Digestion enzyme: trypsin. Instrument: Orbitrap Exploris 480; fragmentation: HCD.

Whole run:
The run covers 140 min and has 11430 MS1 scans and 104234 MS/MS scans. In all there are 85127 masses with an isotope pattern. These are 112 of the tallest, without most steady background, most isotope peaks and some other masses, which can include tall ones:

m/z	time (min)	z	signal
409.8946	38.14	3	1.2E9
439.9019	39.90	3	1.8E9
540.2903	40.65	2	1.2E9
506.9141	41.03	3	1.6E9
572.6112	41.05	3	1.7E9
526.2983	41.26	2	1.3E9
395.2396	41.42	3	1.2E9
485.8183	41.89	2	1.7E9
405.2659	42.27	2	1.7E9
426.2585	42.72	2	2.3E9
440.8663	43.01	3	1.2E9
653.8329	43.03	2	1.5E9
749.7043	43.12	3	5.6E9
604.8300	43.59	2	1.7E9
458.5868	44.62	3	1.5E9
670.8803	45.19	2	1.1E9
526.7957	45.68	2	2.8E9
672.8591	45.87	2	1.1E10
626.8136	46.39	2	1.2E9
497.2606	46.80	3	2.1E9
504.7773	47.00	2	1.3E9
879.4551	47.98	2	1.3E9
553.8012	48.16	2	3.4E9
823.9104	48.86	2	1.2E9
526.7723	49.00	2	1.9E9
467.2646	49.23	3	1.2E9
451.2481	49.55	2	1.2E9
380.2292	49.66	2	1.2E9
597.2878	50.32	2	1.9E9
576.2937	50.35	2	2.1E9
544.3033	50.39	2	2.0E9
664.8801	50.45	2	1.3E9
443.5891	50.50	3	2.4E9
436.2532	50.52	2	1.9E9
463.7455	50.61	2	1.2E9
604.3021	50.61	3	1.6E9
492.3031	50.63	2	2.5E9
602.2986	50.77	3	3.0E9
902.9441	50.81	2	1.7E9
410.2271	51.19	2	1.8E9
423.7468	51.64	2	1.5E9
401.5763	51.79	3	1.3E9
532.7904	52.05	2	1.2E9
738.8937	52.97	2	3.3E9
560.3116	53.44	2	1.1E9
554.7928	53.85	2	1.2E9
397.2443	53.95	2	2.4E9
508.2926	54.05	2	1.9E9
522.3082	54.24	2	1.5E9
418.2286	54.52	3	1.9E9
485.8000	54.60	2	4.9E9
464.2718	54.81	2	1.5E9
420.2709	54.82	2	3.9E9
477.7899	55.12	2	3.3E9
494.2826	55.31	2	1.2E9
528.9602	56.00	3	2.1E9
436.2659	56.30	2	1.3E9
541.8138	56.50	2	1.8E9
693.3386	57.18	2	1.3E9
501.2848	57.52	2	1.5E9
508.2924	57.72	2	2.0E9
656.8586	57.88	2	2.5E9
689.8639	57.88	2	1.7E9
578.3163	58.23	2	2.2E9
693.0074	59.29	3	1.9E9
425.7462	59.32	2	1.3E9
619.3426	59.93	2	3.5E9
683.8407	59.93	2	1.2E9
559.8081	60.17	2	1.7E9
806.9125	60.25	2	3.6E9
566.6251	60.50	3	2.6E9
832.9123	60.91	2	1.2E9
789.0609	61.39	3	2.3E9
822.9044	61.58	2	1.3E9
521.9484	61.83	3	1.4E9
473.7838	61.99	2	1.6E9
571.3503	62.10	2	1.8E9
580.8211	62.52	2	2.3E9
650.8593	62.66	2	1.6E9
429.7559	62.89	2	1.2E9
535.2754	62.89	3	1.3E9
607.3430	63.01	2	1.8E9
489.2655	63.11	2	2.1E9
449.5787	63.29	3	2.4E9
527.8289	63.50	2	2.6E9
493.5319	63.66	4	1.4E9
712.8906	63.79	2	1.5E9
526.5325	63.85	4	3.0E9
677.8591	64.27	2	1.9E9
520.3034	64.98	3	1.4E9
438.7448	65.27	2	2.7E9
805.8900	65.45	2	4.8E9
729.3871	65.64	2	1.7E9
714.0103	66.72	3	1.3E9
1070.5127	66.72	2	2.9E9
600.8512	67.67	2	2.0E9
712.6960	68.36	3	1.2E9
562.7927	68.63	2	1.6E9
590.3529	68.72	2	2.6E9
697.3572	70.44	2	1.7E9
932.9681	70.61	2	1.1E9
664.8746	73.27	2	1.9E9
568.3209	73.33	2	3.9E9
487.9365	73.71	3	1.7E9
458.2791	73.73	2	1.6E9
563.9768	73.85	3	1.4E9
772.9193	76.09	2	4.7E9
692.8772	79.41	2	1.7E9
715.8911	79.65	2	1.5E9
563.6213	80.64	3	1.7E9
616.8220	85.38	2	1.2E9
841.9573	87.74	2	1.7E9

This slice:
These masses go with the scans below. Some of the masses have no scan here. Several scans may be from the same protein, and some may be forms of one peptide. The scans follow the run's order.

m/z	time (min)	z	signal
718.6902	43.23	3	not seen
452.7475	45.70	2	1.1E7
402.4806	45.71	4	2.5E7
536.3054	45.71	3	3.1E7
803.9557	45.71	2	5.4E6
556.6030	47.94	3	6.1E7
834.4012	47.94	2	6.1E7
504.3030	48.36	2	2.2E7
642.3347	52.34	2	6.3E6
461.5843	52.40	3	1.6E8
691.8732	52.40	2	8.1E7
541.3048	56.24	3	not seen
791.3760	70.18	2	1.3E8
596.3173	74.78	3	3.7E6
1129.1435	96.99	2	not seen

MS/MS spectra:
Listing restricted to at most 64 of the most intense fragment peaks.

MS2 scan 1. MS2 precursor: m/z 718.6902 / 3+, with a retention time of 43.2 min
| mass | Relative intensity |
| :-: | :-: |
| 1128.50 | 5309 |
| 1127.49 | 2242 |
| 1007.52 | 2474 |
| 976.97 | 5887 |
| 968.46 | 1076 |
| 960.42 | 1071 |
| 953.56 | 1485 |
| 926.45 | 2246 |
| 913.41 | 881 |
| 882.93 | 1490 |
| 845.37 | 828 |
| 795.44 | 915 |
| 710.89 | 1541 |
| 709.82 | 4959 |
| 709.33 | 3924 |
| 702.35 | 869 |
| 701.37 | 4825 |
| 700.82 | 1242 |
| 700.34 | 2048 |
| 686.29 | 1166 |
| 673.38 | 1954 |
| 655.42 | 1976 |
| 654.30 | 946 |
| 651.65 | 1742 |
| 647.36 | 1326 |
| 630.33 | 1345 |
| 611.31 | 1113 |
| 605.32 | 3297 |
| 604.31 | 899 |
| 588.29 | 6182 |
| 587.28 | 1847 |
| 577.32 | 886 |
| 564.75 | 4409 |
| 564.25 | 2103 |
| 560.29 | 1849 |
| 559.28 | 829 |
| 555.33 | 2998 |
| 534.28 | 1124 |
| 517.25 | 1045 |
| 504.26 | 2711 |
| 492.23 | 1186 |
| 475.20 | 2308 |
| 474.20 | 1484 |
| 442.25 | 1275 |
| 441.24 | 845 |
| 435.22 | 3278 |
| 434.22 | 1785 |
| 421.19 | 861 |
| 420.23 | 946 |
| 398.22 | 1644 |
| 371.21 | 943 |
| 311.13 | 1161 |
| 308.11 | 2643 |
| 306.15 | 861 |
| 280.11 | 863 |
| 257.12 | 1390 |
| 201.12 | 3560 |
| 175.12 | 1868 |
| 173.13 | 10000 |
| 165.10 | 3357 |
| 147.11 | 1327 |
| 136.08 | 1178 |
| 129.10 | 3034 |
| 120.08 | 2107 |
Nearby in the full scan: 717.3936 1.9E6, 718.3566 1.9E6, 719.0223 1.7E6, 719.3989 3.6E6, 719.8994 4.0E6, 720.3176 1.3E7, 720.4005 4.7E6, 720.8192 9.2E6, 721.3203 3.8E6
Peptide candidates: {"SLTSGQWKEEPDYKQQTK selected as M+1": 0.90}
Peak identities: y1 = 147.11; y6 = 795.44; y6²⁺ = 398.22; y8 = 1007.52; y8²⁺ = 504.26; y14²⁺ = 882.93; y15²⁺ = 926.45; y16²⁺ = 976.97; y16³⁺ = 651.65; b2 = 201.12; y1-H2O = 129.10; y16-NH3²⁺ = 968.46; a2 = 173.13; internal YKQ = 420.23; immonium Y = 136.08

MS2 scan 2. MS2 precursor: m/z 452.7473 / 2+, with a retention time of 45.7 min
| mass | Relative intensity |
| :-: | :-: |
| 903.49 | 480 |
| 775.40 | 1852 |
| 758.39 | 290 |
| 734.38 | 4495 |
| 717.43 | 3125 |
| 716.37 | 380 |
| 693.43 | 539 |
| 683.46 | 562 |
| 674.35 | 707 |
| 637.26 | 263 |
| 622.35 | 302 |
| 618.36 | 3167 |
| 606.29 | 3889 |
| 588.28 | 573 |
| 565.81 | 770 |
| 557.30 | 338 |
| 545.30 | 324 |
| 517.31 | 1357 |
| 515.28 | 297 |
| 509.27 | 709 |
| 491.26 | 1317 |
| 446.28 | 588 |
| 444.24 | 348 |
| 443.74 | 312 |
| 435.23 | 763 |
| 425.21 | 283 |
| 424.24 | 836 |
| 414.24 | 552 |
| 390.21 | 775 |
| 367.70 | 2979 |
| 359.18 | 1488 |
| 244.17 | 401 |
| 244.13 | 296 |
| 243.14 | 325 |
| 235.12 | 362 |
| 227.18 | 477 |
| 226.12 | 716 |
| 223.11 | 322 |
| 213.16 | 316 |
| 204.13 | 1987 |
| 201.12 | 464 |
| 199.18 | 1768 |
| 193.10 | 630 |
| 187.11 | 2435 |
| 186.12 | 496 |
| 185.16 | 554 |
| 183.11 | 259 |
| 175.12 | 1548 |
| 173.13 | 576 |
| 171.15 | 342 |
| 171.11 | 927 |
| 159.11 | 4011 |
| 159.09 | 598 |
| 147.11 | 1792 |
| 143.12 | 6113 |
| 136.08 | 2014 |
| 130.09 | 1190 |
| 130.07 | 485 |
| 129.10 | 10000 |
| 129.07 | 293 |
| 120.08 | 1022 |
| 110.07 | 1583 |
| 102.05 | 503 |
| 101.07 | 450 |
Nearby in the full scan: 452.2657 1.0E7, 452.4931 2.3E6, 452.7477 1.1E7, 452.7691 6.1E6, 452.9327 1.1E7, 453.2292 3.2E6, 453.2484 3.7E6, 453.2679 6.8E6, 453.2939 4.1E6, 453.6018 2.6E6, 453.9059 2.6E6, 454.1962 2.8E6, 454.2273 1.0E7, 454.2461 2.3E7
Peptide candidates: {"GLKDTWGK": 0.99}
Peak identities: y1 = 147.11; y2 = 204.13; y3 = 390.21; y4 = 491.26; y5 = 606.29; y6 = 734.38; y6²⁺ = 367.70; y7²⁺ = 424.24; b2 = 171.11; b4 = 414.24; b5 = 515.28; b7 = 758.39; y1-H2O = 129.10; y1-NH3 = 130.09; y2-H2O = 186.12; y2-NH3 = 187.11; y5-H2O = 588.28; y6-H2O = 716.37; y6-NH3²⁺ = 359.18; a2 = 143.12; prec-H2O²⁺ = 443.74; internal KD = 244.13; immonium W = 159.09; prec-H2O²⁺ M+1 = 444.24

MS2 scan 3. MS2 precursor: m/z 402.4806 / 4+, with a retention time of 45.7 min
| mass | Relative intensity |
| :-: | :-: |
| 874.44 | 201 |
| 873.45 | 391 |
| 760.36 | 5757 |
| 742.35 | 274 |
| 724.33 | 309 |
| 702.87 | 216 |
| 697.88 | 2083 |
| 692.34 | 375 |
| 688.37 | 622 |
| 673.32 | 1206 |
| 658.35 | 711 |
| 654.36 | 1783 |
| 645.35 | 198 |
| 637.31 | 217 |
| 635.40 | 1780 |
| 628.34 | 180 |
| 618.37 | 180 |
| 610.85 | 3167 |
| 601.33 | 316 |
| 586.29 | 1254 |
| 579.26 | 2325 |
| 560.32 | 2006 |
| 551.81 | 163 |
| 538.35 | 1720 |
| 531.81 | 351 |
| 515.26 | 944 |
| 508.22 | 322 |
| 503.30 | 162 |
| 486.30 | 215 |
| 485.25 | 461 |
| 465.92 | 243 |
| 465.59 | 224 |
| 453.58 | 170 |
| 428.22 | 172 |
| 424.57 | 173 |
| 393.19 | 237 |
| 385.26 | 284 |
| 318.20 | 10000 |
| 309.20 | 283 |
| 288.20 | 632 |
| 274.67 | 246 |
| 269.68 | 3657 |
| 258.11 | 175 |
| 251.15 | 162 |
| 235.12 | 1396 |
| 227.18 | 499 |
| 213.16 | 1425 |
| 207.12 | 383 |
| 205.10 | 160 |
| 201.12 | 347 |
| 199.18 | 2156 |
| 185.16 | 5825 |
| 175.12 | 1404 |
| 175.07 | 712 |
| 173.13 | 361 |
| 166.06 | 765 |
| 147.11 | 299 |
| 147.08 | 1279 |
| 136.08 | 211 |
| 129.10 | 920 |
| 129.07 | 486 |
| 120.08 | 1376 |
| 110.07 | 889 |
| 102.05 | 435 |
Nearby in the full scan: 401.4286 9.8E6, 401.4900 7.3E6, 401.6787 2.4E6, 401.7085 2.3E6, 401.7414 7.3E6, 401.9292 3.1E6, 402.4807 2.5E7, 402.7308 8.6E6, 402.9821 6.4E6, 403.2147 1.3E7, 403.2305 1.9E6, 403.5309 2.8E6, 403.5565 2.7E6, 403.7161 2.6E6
Peptide candidates: {"VISSTGGVRDPHILR": 0.99}
Peak identities: y1 = 175.12; y2 = 288.20; y4 = 538.35; y4²⁺ = 269.68; y5 = 635.40; y5²⁺ = 318.20; y8²⁺ = 503.30; y9²⁺ = 531.81; y10²⁺ = 560.32; y11²⁺ = 610.85; y12²⁺ = 654.36; y13²⁺ = 697.88; y13³⁺ = 465.59; b2 = 213.16; y5-NH3 = 618.37; y10-NH3²⁺ = 551.81; a2 = 185.16; internal SS-CO = 147.08; internal IS-CO = 173.13; internal SS = 175.07; internal IL-CO = 199.18; internal IS = 201.12; internal PH-CO = 207.12; internal IL = 227.18; internal PH = 235.12; internal HI = 251.15; immonium H = 110.07; y13³⁺ M+1 = 465.92

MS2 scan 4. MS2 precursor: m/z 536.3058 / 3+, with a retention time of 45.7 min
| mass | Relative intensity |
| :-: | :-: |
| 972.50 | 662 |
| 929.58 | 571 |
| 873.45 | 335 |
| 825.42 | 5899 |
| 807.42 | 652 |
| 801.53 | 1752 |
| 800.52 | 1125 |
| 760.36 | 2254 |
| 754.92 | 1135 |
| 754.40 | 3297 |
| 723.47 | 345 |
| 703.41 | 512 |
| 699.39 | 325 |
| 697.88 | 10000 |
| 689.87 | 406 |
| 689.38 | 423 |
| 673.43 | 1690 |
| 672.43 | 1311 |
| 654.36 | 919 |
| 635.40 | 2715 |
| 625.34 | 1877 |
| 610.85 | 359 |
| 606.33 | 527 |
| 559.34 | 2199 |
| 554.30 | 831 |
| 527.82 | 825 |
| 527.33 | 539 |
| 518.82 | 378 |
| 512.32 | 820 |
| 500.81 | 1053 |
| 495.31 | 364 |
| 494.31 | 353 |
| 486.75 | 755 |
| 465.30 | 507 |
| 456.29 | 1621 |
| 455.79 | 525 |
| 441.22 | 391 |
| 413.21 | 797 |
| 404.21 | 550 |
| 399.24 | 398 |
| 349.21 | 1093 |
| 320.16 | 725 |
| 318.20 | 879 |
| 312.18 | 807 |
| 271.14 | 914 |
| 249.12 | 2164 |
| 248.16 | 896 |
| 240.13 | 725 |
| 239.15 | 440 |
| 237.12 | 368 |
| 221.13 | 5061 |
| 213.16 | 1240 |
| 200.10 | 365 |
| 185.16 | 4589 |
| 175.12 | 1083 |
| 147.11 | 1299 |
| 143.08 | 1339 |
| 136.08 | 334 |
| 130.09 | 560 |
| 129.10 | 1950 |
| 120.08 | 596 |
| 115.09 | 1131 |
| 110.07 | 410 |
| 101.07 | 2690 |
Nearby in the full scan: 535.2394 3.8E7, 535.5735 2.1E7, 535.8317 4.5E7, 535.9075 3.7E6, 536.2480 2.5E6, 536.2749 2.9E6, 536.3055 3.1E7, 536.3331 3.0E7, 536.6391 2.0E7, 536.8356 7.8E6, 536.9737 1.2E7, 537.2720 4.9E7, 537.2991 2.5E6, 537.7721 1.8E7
Same neutral mass as scan 3, at another charge and at about the same time. The peaks in common include scan 3's b2, y1, y5, y5²⁺, y11²⁺, y12²⁺ and y13²⁺.
Peptide candidates: {"VISSTGGVRDPHILR": 0.90}
Peak identities: y1 = 175.12; y5 = 635.40; y5²⁺ = 318.20; y11²⁺ = 610.85; y12²⁺ = 654.36; y13²⁺ = 697.88; b2 = 213.16; b10 = 972.50; a2 = 185.16; immonium H = 110.07

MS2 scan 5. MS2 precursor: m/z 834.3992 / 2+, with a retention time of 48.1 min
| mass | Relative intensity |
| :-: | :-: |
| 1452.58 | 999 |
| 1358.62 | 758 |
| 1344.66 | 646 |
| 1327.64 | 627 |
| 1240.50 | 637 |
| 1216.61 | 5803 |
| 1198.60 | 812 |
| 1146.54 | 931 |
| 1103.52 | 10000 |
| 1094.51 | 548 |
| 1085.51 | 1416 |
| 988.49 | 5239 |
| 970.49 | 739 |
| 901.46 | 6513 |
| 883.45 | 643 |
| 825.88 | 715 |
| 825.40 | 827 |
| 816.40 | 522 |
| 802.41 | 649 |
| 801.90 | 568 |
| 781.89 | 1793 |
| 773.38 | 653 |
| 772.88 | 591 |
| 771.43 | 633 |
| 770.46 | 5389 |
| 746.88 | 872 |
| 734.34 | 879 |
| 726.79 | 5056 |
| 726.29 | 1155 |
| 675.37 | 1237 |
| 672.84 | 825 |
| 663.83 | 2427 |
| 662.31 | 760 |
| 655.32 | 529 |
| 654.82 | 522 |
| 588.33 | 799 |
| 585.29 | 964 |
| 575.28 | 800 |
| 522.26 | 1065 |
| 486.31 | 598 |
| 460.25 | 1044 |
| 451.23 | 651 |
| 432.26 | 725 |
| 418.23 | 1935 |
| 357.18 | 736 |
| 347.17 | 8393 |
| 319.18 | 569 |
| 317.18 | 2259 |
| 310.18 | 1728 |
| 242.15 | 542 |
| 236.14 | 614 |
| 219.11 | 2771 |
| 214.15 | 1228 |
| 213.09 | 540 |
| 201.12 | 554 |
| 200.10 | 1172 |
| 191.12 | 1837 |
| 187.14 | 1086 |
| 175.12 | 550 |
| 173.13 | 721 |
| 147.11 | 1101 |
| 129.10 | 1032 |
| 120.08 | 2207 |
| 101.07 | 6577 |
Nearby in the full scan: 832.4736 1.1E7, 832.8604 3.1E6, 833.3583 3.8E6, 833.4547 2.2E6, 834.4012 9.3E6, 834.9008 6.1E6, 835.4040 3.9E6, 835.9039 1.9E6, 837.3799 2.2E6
Peptide candidates: {"SLTSGQWKEEPDYK": 0.90}
Peak identities: y1 = 147.11; y2 = 310.18; y4 = 522.26; y8 = 1094.51; y12²⁺ = 734.34; b2 = 201.12; b10 = 1146.54; b12 = 1358.62; y1-H2O = 129.10; a2 = 173.13; prec-H2O²⁺ = 825.40; prec-NH3²⁺ = 825.88; immonium Q = 101.07

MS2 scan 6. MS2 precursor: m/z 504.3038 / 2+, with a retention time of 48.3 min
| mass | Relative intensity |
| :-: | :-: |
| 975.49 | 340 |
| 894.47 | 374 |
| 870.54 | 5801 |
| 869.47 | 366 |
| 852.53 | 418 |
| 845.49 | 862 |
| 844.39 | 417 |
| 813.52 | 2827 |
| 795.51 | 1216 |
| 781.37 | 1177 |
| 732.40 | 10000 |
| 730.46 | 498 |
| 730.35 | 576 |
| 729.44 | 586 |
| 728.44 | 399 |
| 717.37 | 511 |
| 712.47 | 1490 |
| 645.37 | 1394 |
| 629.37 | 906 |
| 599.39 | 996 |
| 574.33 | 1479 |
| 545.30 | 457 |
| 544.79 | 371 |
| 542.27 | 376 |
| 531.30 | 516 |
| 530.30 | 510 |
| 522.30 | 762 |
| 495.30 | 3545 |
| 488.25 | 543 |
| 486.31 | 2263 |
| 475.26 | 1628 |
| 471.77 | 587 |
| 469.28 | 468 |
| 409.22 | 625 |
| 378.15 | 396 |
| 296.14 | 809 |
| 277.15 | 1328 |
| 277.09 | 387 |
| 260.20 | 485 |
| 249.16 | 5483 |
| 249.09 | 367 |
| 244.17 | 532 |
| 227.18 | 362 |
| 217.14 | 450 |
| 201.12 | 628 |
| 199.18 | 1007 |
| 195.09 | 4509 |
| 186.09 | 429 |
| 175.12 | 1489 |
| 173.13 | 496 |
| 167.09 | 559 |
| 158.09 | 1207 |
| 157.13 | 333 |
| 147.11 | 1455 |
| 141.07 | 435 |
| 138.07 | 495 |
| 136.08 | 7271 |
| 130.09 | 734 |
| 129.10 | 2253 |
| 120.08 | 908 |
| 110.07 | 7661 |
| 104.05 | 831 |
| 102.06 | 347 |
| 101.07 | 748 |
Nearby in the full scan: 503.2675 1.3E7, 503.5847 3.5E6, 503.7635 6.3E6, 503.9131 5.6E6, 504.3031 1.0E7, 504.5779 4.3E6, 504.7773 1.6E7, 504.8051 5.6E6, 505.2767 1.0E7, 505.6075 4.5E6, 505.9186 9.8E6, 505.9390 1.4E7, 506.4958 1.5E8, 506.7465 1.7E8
Peptide candidates: {"HGTIIPITR": 0.99}
Peak identities: y1 = 175.12; y4 = 486.31; y5 = 599.39; y6 = 712.47; y7 = 813.52; y8 = 870.54; b2 = 195.09; b3 = 296.14; b4 = 409.22; b5 = 522.30; y1-NH3 = 158.09; y4-NH3 = 469.28; y7-H2O = 795.51; y8-H2O = 852.53; a2 = 167.09; prec-H2O²⁺ = 495.30; internal II-CO = 199.18; internal II = 227.18; immonium H = 110.07
Likely also present: YLSAVVNSR (2+, m/z 504.78): b2 = 277.15; y4 = 475.26; y5 = 574.33; y6 = 645.37; y7 = 732.40

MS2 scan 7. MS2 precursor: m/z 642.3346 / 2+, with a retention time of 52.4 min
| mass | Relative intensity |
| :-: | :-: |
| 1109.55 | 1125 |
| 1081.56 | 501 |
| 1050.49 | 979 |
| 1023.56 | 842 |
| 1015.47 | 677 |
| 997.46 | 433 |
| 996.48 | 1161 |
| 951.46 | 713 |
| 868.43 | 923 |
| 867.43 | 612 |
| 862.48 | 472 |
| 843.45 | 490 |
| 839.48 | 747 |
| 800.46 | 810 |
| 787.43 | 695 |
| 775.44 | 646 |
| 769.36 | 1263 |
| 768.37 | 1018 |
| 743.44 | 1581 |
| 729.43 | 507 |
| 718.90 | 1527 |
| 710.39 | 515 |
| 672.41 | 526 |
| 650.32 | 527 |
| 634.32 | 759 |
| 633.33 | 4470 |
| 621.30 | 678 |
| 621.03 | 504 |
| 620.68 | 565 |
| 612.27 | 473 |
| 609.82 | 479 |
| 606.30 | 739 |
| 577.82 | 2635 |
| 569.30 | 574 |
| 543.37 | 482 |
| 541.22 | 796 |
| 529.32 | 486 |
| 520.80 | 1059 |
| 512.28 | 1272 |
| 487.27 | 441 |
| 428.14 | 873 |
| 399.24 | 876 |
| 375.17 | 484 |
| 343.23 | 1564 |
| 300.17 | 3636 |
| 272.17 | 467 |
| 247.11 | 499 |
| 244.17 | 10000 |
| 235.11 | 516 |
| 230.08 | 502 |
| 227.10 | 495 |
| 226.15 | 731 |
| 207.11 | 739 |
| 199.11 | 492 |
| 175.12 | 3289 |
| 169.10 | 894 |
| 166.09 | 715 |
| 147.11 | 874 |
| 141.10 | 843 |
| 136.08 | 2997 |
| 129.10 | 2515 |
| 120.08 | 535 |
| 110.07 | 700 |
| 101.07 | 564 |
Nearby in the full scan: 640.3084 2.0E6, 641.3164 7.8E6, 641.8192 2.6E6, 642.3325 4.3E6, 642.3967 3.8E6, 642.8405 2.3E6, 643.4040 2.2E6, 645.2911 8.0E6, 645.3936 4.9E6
Peptide candidates: {"ENPRDELAAIR": 0.99}
Peak identities: y1 = 175.12; y5 = 543.37; y6 = 672.41; y7 = 787.43; y9²⁺ = 520.80; y10²⁺ = 577.82; b5 = 612.27; b9 = 996.48; b10 = 1109.55; y9-NH3 = 1023.56; y9-NH3²⁺ = 512.28; y10-NH3²⁺ = 569.30; a10 = 1081.56; prec-H2O²⁺ = 633.33

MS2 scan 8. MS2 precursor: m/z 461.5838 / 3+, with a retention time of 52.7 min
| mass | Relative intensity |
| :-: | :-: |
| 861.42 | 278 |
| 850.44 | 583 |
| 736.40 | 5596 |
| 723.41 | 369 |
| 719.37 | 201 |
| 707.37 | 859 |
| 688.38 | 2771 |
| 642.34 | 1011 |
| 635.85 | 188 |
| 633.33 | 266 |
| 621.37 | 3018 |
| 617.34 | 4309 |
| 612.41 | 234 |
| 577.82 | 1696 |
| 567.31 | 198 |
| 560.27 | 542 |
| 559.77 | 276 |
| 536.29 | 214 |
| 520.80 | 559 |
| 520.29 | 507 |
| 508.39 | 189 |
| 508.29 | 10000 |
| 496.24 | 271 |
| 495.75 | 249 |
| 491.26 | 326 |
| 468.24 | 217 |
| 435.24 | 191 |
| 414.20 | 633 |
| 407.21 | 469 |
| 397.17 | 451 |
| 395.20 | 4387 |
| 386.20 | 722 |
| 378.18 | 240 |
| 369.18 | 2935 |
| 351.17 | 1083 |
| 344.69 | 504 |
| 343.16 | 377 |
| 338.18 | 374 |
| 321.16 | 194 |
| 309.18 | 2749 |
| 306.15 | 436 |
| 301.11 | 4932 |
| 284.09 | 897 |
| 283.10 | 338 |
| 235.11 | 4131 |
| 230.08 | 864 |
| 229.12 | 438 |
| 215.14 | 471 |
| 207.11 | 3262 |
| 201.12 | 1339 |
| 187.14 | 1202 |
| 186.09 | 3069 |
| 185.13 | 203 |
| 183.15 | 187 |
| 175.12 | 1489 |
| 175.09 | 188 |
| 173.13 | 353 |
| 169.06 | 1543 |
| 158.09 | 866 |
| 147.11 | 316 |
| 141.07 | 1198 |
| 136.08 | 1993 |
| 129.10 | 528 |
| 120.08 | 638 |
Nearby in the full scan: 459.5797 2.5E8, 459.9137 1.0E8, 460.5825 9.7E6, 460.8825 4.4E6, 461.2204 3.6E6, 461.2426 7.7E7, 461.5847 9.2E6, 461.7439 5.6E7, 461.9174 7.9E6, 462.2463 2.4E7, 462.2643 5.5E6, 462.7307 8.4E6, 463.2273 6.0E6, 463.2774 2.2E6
Relative to scan 7, the neutral mass is about 99.07 Da heavier. Shared peaks include that scan's y1, y9²⁺ and y10²⁺.
Peptide candidates: {"VENPRDELAAIR": 0.90}
Peak identities: y1 = 175.12; y9²⁺ = 520.80; y10²⁺ = 577.82; y11²⁺ = 642.34; b2 = 229.12; b3 = 343.16; y1-NH3 = 158.09; y11-H2O²⁺ = 633.33; a2 = 201.12
Likely also present: ANDILGYR (2+, m/z 461.24): b2 = 186.09; b3 = 301.11; y3 = 395.20; b4 = 414.20; y4 = 508.29; y5 = 621.37; y6 = 736.40; y7 = 850.44

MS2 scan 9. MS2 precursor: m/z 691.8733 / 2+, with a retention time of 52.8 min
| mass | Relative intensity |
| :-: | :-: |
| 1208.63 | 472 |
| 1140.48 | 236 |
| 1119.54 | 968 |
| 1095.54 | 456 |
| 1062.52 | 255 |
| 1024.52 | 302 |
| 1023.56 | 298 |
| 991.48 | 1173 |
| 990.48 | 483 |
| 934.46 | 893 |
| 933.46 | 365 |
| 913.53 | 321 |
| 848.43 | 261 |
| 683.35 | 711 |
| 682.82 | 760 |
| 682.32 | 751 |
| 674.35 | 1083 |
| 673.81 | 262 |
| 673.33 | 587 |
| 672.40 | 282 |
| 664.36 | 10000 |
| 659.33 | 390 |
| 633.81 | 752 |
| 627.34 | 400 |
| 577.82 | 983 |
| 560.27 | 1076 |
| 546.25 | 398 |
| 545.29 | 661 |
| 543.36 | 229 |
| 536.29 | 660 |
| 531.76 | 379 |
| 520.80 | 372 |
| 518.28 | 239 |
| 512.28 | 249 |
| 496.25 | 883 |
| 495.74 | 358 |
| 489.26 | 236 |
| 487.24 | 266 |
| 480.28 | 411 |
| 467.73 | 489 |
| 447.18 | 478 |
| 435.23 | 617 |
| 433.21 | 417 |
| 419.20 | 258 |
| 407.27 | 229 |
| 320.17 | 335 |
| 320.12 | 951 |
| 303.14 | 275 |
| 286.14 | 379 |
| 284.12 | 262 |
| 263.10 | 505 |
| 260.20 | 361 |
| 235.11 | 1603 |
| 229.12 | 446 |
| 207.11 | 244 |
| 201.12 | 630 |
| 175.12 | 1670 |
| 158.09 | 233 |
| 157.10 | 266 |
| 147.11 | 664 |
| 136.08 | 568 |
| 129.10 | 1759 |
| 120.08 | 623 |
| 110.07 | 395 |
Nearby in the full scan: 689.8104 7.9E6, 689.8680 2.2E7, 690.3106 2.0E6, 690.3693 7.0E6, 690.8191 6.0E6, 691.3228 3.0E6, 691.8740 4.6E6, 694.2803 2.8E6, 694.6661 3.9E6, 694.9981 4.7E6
The same neutral mass as scan 8, in a different charge state and at about the same time. Shared peaks include scan 8's b2, y1, y9²⁺ and y10²⁺.
Peptide candidates: {"VENPRDELAAIR": 0.99}
Peak identities: y1 = 175.12; y5 = 543.36; y6 = 672.40; y9²⁺ = 520.80; y10²⁺ = 577.82; b2 = 229.12; b10 = 1095.54; b11 = 1208.63; y1-NH3 = 158.09; y9-NH3 = 1023.56; y9-NH3²⁺ = 512.28; a2 = 201.12; prec-NH3²⁺ = 683.35
Likely also present: DFGAGPYHTPYR (2+, m/z 690.82): b2 = 263.10; b3 = 320.12; y3 = 435.23; y7 = 933.46; y8 = 990.48

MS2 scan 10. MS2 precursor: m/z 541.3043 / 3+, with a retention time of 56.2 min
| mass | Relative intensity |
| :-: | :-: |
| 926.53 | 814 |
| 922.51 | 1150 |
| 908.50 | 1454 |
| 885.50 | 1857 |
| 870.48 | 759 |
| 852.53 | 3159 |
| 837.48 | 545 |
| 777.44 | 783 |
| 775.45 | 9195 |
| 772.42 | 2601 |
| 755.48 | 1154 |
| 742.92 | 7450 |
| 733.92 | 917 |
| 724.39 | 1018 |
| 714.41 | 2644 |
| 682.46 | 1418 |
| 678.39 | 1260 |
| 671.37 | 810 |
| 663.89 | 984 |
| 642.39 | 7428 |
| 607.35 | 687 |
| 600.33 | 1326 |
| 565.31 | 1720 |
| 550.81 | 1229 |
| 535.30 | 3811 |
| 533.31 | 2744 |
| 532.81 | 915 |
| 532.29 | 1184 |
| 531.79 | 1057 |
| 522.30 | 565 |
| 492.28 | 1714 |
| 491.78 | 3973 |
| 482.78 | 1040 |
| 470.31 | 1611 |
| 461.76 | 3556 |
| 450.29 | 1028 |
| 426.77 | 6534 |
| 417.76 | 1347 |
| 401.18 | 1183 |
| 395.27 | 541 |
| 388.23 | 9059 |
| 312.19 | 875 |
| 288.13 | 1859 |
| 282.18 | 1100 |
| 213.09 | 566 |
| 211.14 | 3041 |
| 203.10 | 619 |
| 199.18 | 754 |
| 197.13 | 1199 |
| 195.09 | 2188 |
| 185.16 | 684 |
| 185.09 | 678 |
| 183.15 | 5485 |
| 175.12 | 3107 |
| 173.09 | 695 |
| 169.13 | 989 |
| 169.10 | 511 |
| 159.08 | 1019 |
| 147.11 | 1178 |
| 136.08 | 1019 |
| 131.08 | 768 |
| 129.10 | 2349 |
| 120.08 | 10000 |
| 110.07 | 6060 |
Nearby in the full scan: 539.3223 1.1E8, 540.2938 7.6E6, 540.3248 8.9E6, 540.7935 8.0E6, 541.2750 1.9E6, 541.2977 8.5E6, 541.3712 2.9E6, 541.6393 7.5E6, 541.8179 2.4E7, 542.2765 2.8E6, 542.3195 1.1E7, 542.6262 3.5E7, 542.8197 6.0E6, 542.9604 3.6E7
Compared with scan 6, the neutral mass is about 614.30 Da heavier. Shared peaks include scan 6's b2, b5 and y1.
Peptide candidates: {"HGTIIPITRDELTR": 0.90}
Peak identities: y1 = 175.12; y9²⁺ = 550.81; y10²⁺ = 607.35; y11²⁺ = 663.89; y12²⁺ = 714.41; y13²⁺ = 742.92; b2 = 195.09; b5 = 522.30; b13²⁺ = 724.39; y13-H2O²⁺ = 733.92; prec-H2O³⁺ = 535.30; internal PIT = 312.19; internal RDE = 401.18; immonium H = 110.07
Likely also present: ETPITAPVVR (2+, m/z 541.81): y4 = 470.31; y6 = 642.39; y7 = 755.48; y8 = 852.53

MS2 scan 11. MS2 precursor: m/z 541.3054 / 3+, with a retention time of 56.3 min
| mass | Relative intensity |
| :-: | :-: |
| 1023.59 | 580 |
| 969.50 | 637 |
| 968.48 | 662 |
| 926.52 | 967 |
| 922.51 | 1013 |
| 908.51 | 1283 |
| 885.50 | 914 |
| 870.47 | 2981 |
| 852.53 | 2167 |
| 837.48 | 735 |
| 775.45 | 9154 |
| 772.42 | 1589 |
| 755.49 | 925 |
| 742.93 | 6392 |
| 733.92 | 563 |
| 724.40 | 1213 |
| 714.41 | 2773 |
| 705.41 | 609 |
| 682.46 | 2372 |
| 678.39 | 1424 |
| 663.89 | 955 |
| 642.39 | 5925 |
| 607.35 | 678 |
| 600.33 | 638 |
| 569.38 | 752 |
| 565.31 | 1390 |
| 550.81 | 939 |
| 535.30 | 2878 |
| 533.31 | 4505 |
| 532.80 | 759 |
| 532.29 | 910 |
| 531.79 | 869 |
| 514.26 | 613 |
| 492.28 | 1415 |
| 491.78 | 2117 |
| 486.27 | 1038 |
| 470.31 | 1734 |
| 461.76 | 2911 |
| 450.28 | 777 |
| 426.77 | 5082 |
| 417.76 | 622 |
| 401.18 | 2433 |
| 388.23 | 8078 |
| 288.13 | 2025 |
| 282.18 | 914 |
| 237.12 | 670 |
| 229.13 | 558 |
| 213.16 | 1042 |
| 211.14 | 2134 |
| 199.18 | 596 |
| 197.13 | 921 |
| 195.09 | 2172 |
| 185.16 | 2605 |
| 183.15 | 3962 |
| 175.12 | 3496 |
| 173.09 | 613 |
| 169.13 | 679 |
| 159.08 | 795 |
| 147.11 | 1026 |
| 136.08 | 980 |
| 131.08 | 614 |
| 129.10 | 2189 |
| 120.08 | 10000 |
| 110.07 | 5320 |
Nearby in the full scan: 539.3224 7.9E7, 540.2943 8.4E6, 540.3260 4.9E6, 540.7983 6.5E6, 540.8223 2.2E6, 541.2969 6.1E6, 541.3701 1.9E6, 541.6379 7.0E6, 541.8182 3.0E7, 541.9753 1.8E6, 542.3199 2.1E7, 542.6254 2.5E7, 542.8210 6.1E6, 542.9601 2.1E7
The same precursor as scan 10 and at about the same time. The peaks in common include that scan's b2, b13²⁺, y1, y9²⁺, y10²⁺, y11²⁺, y12²⁺ and y13²⁺.
Peptide candidates: {"HGTIIPITRDELTR": 0.90}
Peak identities: y1 = 175.12; y9²⁺ = 550.81; y10²⁺ = 607.35; y11²⁺ = 663.89; y12²⁺ = 714.41; y13²⁺ = 742.93; b2 = 195.09; b13²⁺ = 724.40; y12-H2O²⁺ = 705.41; y13-H2O²⁺ = 733.92; prec-H2O³⁺ = 535.30; internal RDE = 401.18; internal ITRD = 486.27; internal RDEL = 514.26; immonium H = 110.07
Likely also present: ETPITAPVVR (2+, m/z 541.81): y4 = 470.31; y6 = 642.39; y8 = 852.53; b9 = 908.51

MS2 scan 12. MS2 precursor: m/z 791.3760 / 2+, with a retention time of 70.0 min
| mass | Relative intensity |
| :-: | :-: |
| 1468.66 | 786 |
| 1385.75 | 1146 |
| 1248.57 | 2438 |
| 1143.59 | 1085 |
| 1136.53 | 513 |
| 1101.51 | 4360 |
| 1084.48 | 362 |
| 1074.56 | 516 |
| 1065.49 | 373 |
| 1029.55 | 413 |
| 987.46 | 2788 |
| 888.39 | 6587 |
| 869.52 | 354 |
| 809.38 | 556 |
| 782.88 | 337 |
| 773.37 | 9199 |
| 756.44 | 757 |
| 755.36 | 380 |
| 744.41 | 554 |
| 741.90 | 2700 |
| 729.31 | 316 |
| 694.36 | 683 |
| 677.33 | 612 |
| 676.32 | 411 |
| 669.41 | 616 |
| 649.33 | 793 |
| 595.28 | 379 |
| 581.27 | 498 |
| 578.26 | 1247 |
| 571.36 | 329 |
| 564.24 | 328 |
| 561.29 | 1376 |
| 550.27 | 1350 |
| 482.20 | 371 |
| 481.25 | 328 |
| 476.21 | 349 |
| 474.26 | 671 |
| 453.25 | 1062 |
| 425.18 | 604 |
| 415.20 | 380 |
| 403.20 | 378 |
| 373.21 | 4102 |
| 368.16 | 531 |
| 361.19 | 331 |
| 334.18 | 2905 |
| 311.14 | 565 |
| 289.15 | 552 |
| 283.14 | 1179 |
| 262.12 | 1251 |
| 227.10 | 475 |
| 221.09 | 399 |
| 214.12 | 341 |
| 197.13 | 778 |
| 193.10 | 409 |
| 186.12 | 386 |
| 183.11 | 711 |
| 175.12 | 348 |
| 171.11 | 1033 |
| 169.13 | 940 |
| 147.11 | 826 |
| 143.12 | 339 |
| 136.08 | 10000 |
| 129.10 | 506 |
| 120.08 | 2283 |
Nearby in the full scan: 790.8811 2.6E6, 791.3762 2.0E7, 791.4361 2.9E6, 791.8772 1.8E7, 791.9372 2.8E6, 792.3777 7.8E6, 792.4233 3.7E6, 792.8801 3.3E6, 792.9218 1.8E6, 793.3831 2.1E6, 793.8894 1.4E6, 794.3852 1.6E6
Peptide candidates: {"IGYFNVDPDSTPEK": 0.99}
Peak identities: y1 = 147.11; y3 = 373.21; y4 = 474.26; y5 = 561.29; y6 = 676.32; y7 = 773.37; y8 = 888.39; y9 = 987.46; y10 = 1101.51; y11 = 1248.57; y13 = 1468.66; b2 = 171.11; b3 = 334.18; b4 = 481.25; b5 = 595.28; b6 = 694.36; b7 = 809.38; y1-H2O = 129.10; y7-H2O = 755.36; y10-NH3 = 1084.48; b5-NH3 = 578.26; b6-NH3 = 677.33; a2 = 143.12; a4 = 453.25; internal NV-CO = 186.12; internal GY-CO = 193.10; internal NV = 214.12; internal GY = 221.09; internal PE = 227.10; internal FN = 262.12; internal YF-CO = 283.14; internal YF = 311.14; internal FNV = 361.19; internal GYF = 368.16; internal YFN = 425.18; internal FNVD = 476.21; immonium F = 120.08; immonium Y = 136.08

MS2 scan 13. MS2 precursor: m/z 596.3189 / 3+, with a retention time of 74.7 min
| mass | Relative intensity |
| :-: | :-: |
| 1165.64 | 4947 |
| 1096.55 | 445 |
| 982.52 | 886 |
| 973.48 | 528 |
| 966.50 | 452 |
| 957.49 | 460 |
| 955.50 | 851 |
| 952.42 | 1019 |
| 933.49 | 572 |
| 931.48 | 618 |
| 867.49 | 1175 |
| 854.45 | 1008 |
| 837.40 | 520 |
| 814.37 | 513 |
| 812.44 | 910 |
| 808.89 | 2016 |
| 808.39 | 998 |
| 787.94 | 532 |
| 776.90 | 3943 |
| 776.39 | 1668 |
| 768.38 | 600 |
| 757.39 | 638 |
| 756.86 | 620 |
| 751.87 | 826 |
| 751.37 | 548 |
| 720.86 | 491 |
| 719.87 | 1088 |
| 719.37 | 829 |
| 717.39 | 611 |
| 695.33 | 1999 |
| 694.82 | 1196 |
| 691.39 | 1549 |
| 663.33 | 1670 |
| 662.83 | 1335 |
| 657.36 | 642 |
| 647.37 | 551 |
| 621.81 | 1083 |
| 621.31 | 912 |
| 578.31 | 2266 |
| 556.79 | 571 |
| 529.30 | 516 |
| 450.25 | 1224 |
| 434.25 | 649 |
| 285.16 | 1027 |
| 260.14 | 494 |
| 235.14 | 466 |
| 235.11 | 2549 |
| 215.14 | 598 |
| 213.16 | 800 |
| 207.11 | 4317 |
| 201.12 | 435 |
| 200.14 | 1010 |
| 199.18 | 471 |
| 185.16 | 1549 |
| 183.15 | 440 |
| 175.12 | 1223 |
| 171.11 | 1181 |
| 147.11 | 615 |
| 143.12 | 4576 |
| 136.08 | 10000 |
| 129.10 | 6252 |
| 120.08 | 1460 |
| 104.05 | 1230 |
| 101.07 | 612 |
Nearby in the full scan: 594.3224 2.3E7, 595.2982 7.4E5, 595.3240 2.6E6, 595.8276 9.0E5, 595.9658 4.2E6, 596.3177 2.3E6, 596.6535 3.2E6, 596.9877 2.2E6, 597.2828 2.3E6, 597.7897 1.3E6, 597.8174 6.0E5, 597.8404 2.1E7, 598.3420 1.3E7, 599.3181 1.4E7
Peptide candidates: {"YAAGMKPLTYLQFQR": 0.90}
Peak identities: y1 = 175.12; y3 = 450.25; y4 = 578.31; y5 = 691.39; y6 = 854.45; y7 = 955.50; y9 = 1165.64; y10²⁺ = 647.37; y14²⁺ = 812.44; b2 = 235.11; b9 = 933.49; b10 = 1096.55; a2 = 207.11; internal LT = 215.14; internal MK = 260.14; immonium Q = 101.07; immonium M = 104.05; immonium F = 120.08; immonium Y = 136.08

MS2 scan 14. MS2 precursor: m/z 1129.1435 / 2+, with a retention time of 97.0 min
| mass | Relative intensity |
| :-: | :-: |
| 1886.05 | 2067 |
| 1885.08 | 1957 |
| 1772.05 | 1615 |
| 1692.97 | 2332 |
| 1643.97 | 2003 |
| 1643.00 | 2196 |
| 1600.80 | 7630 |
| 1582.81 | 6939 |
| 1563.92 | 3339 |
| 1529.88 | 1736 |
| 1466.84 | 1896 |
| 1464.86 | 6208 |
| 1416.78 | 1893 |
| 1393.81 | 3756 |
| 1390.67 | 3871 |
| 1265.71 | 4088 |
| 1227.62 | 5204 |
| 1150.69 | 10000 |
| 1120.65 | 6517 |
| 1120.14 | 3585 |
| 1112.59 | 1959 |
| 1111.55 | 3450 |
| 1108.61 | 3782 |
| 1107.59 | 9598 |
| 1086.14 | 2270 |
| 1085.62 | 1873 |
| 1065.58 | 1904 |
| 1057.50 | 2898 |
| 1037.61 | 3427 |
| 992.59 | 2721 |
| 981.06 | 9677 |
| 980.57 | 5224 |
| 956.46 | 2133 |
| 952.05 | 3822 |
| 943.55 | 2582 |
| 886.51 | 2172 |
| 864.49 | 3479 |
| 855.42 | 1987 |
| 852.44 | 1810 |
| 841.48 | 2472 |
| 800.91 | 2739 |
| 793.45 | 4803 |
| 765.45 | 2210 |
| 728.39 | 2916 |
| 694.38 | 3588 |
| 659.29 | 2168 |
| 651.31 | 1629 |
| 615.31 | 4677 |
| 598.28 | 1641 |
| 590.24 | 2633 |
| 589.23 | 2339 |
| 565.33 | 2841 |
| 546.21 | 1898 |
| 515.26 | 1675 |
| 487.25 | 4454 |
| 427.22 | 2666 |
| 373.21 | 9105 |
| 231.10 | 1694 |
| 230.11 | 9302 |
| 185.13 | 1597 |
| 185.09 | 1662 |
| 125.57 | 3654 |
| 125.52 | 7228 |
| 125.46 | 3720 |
Peptide candidates: {"SPLGPIEVAKDPIVLIQNPEK": 0.99}
Peak identities: y3 = 373.21; y4 = 487.25; y5 = 615.31; y6 = 728.39; y7 = 841.48; y10 = 1150.69; y11 = 1265.71; y12 = 1393.81; y13 = 1464.86; y14 = 1563.92; y15 = 1692.97; y17²⁺ = 952.05; y18²⁺ = 980.57; y20²⁺ = 1085.62; b2 = 185.09; b6 = 565.33; b7 = 694.38; b8 = 793.45; b9 = 864.49; b10 = 992.59; b11 = 1107.59; b15 = 1529.88; b15²⁺ = 765.45; b16 = 1643.00; b18 = 1885.08; y5-NH3 = 598.28; y17-NH3 = 1886.05; y17-NH3²⁺ = 943.55; prec-H2O²⁺ = 1120.14; prec-NH3²⁺ = 1120.65

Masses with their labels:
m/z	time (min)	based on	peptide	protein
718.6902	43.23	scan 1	SLTSGQWKEEPDYKQQTK selected as M+1	Glycoside hydrolase (A0AB37MFS1)
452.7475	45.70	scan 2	GLKDTWGK	Glutamine--tRNA ligase (A0A3E4KQM0)
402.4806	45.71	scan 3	VISSTGGVRDPHILR	Glycoside hydrolase (A0AB37MFS1)
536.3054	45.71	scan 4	VISSTGGVRDPHILR	Glycoside hydrolase (A0AB37MFS1)
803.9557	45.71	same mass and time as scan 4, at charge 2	VISSTGGVRDPHILR	Glycoside hydrolase (A0AB37MFS1)
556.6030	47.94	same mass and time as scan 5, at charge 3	SLTSGQWKEEPDYK	Glycoside hydrolase (A0AB37MFS1)
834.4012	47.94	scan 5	SLTSGQWKEEPDYK	Glycoside hydrolase (A0AB37MFS1)
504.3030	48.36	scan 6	HGTIIPITR	Glycoside hydrolase (A0AB37MFS1)
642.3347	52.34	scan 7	ENPRDELAAIR	Glutamine--tRNA ligase (A0A3E4KQM0)
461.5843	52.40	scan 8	VENPRDELAAIR	Glutamine--tRNA ligase (A0A3E4KQM0)
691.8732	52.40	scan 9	VENPRDELAAIR	Glutamine--tRNA ligase (A0A3E4KQM0)
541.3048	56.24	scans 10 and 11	HGTIIPITRDELTR	Glycoside hydrolase (A0AB37MFS1)
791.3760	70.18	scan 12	IGYFNVDPDSTPEK	Glutamine--tRNA ligase (A0A3E4KQM0)
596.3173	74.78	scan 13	YAAGMKPLTYLQFQR	Glutamine--tRNA ligase (A0A3E4KQM0)
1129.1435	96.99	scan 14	SPLGPIEVAKDPIVLIQNPEK	Glycoside hydrolase (A0AB37MFS1)

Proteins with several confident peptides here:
- Scans 1, 3, 4, 5, 6, 10, 11 and 14: 6 peptides of Glycoside hydrolase (DWZ32_03075, A0AB37MFS1, Bacteroides intestinalis). These scans cover residues 77-91, 237-254, 309-322 and 562-582 of its 643 residues.
- Scans 2, 7, 8, 9, 12 and 13: 5 peptides of Glutamine--tRNA ligase (DWX27_07830, A0A3E4KQM0, Bacteroides intestinalis). These scans cover residues 491-502, 533-561 and 569-576 of its 579 residues.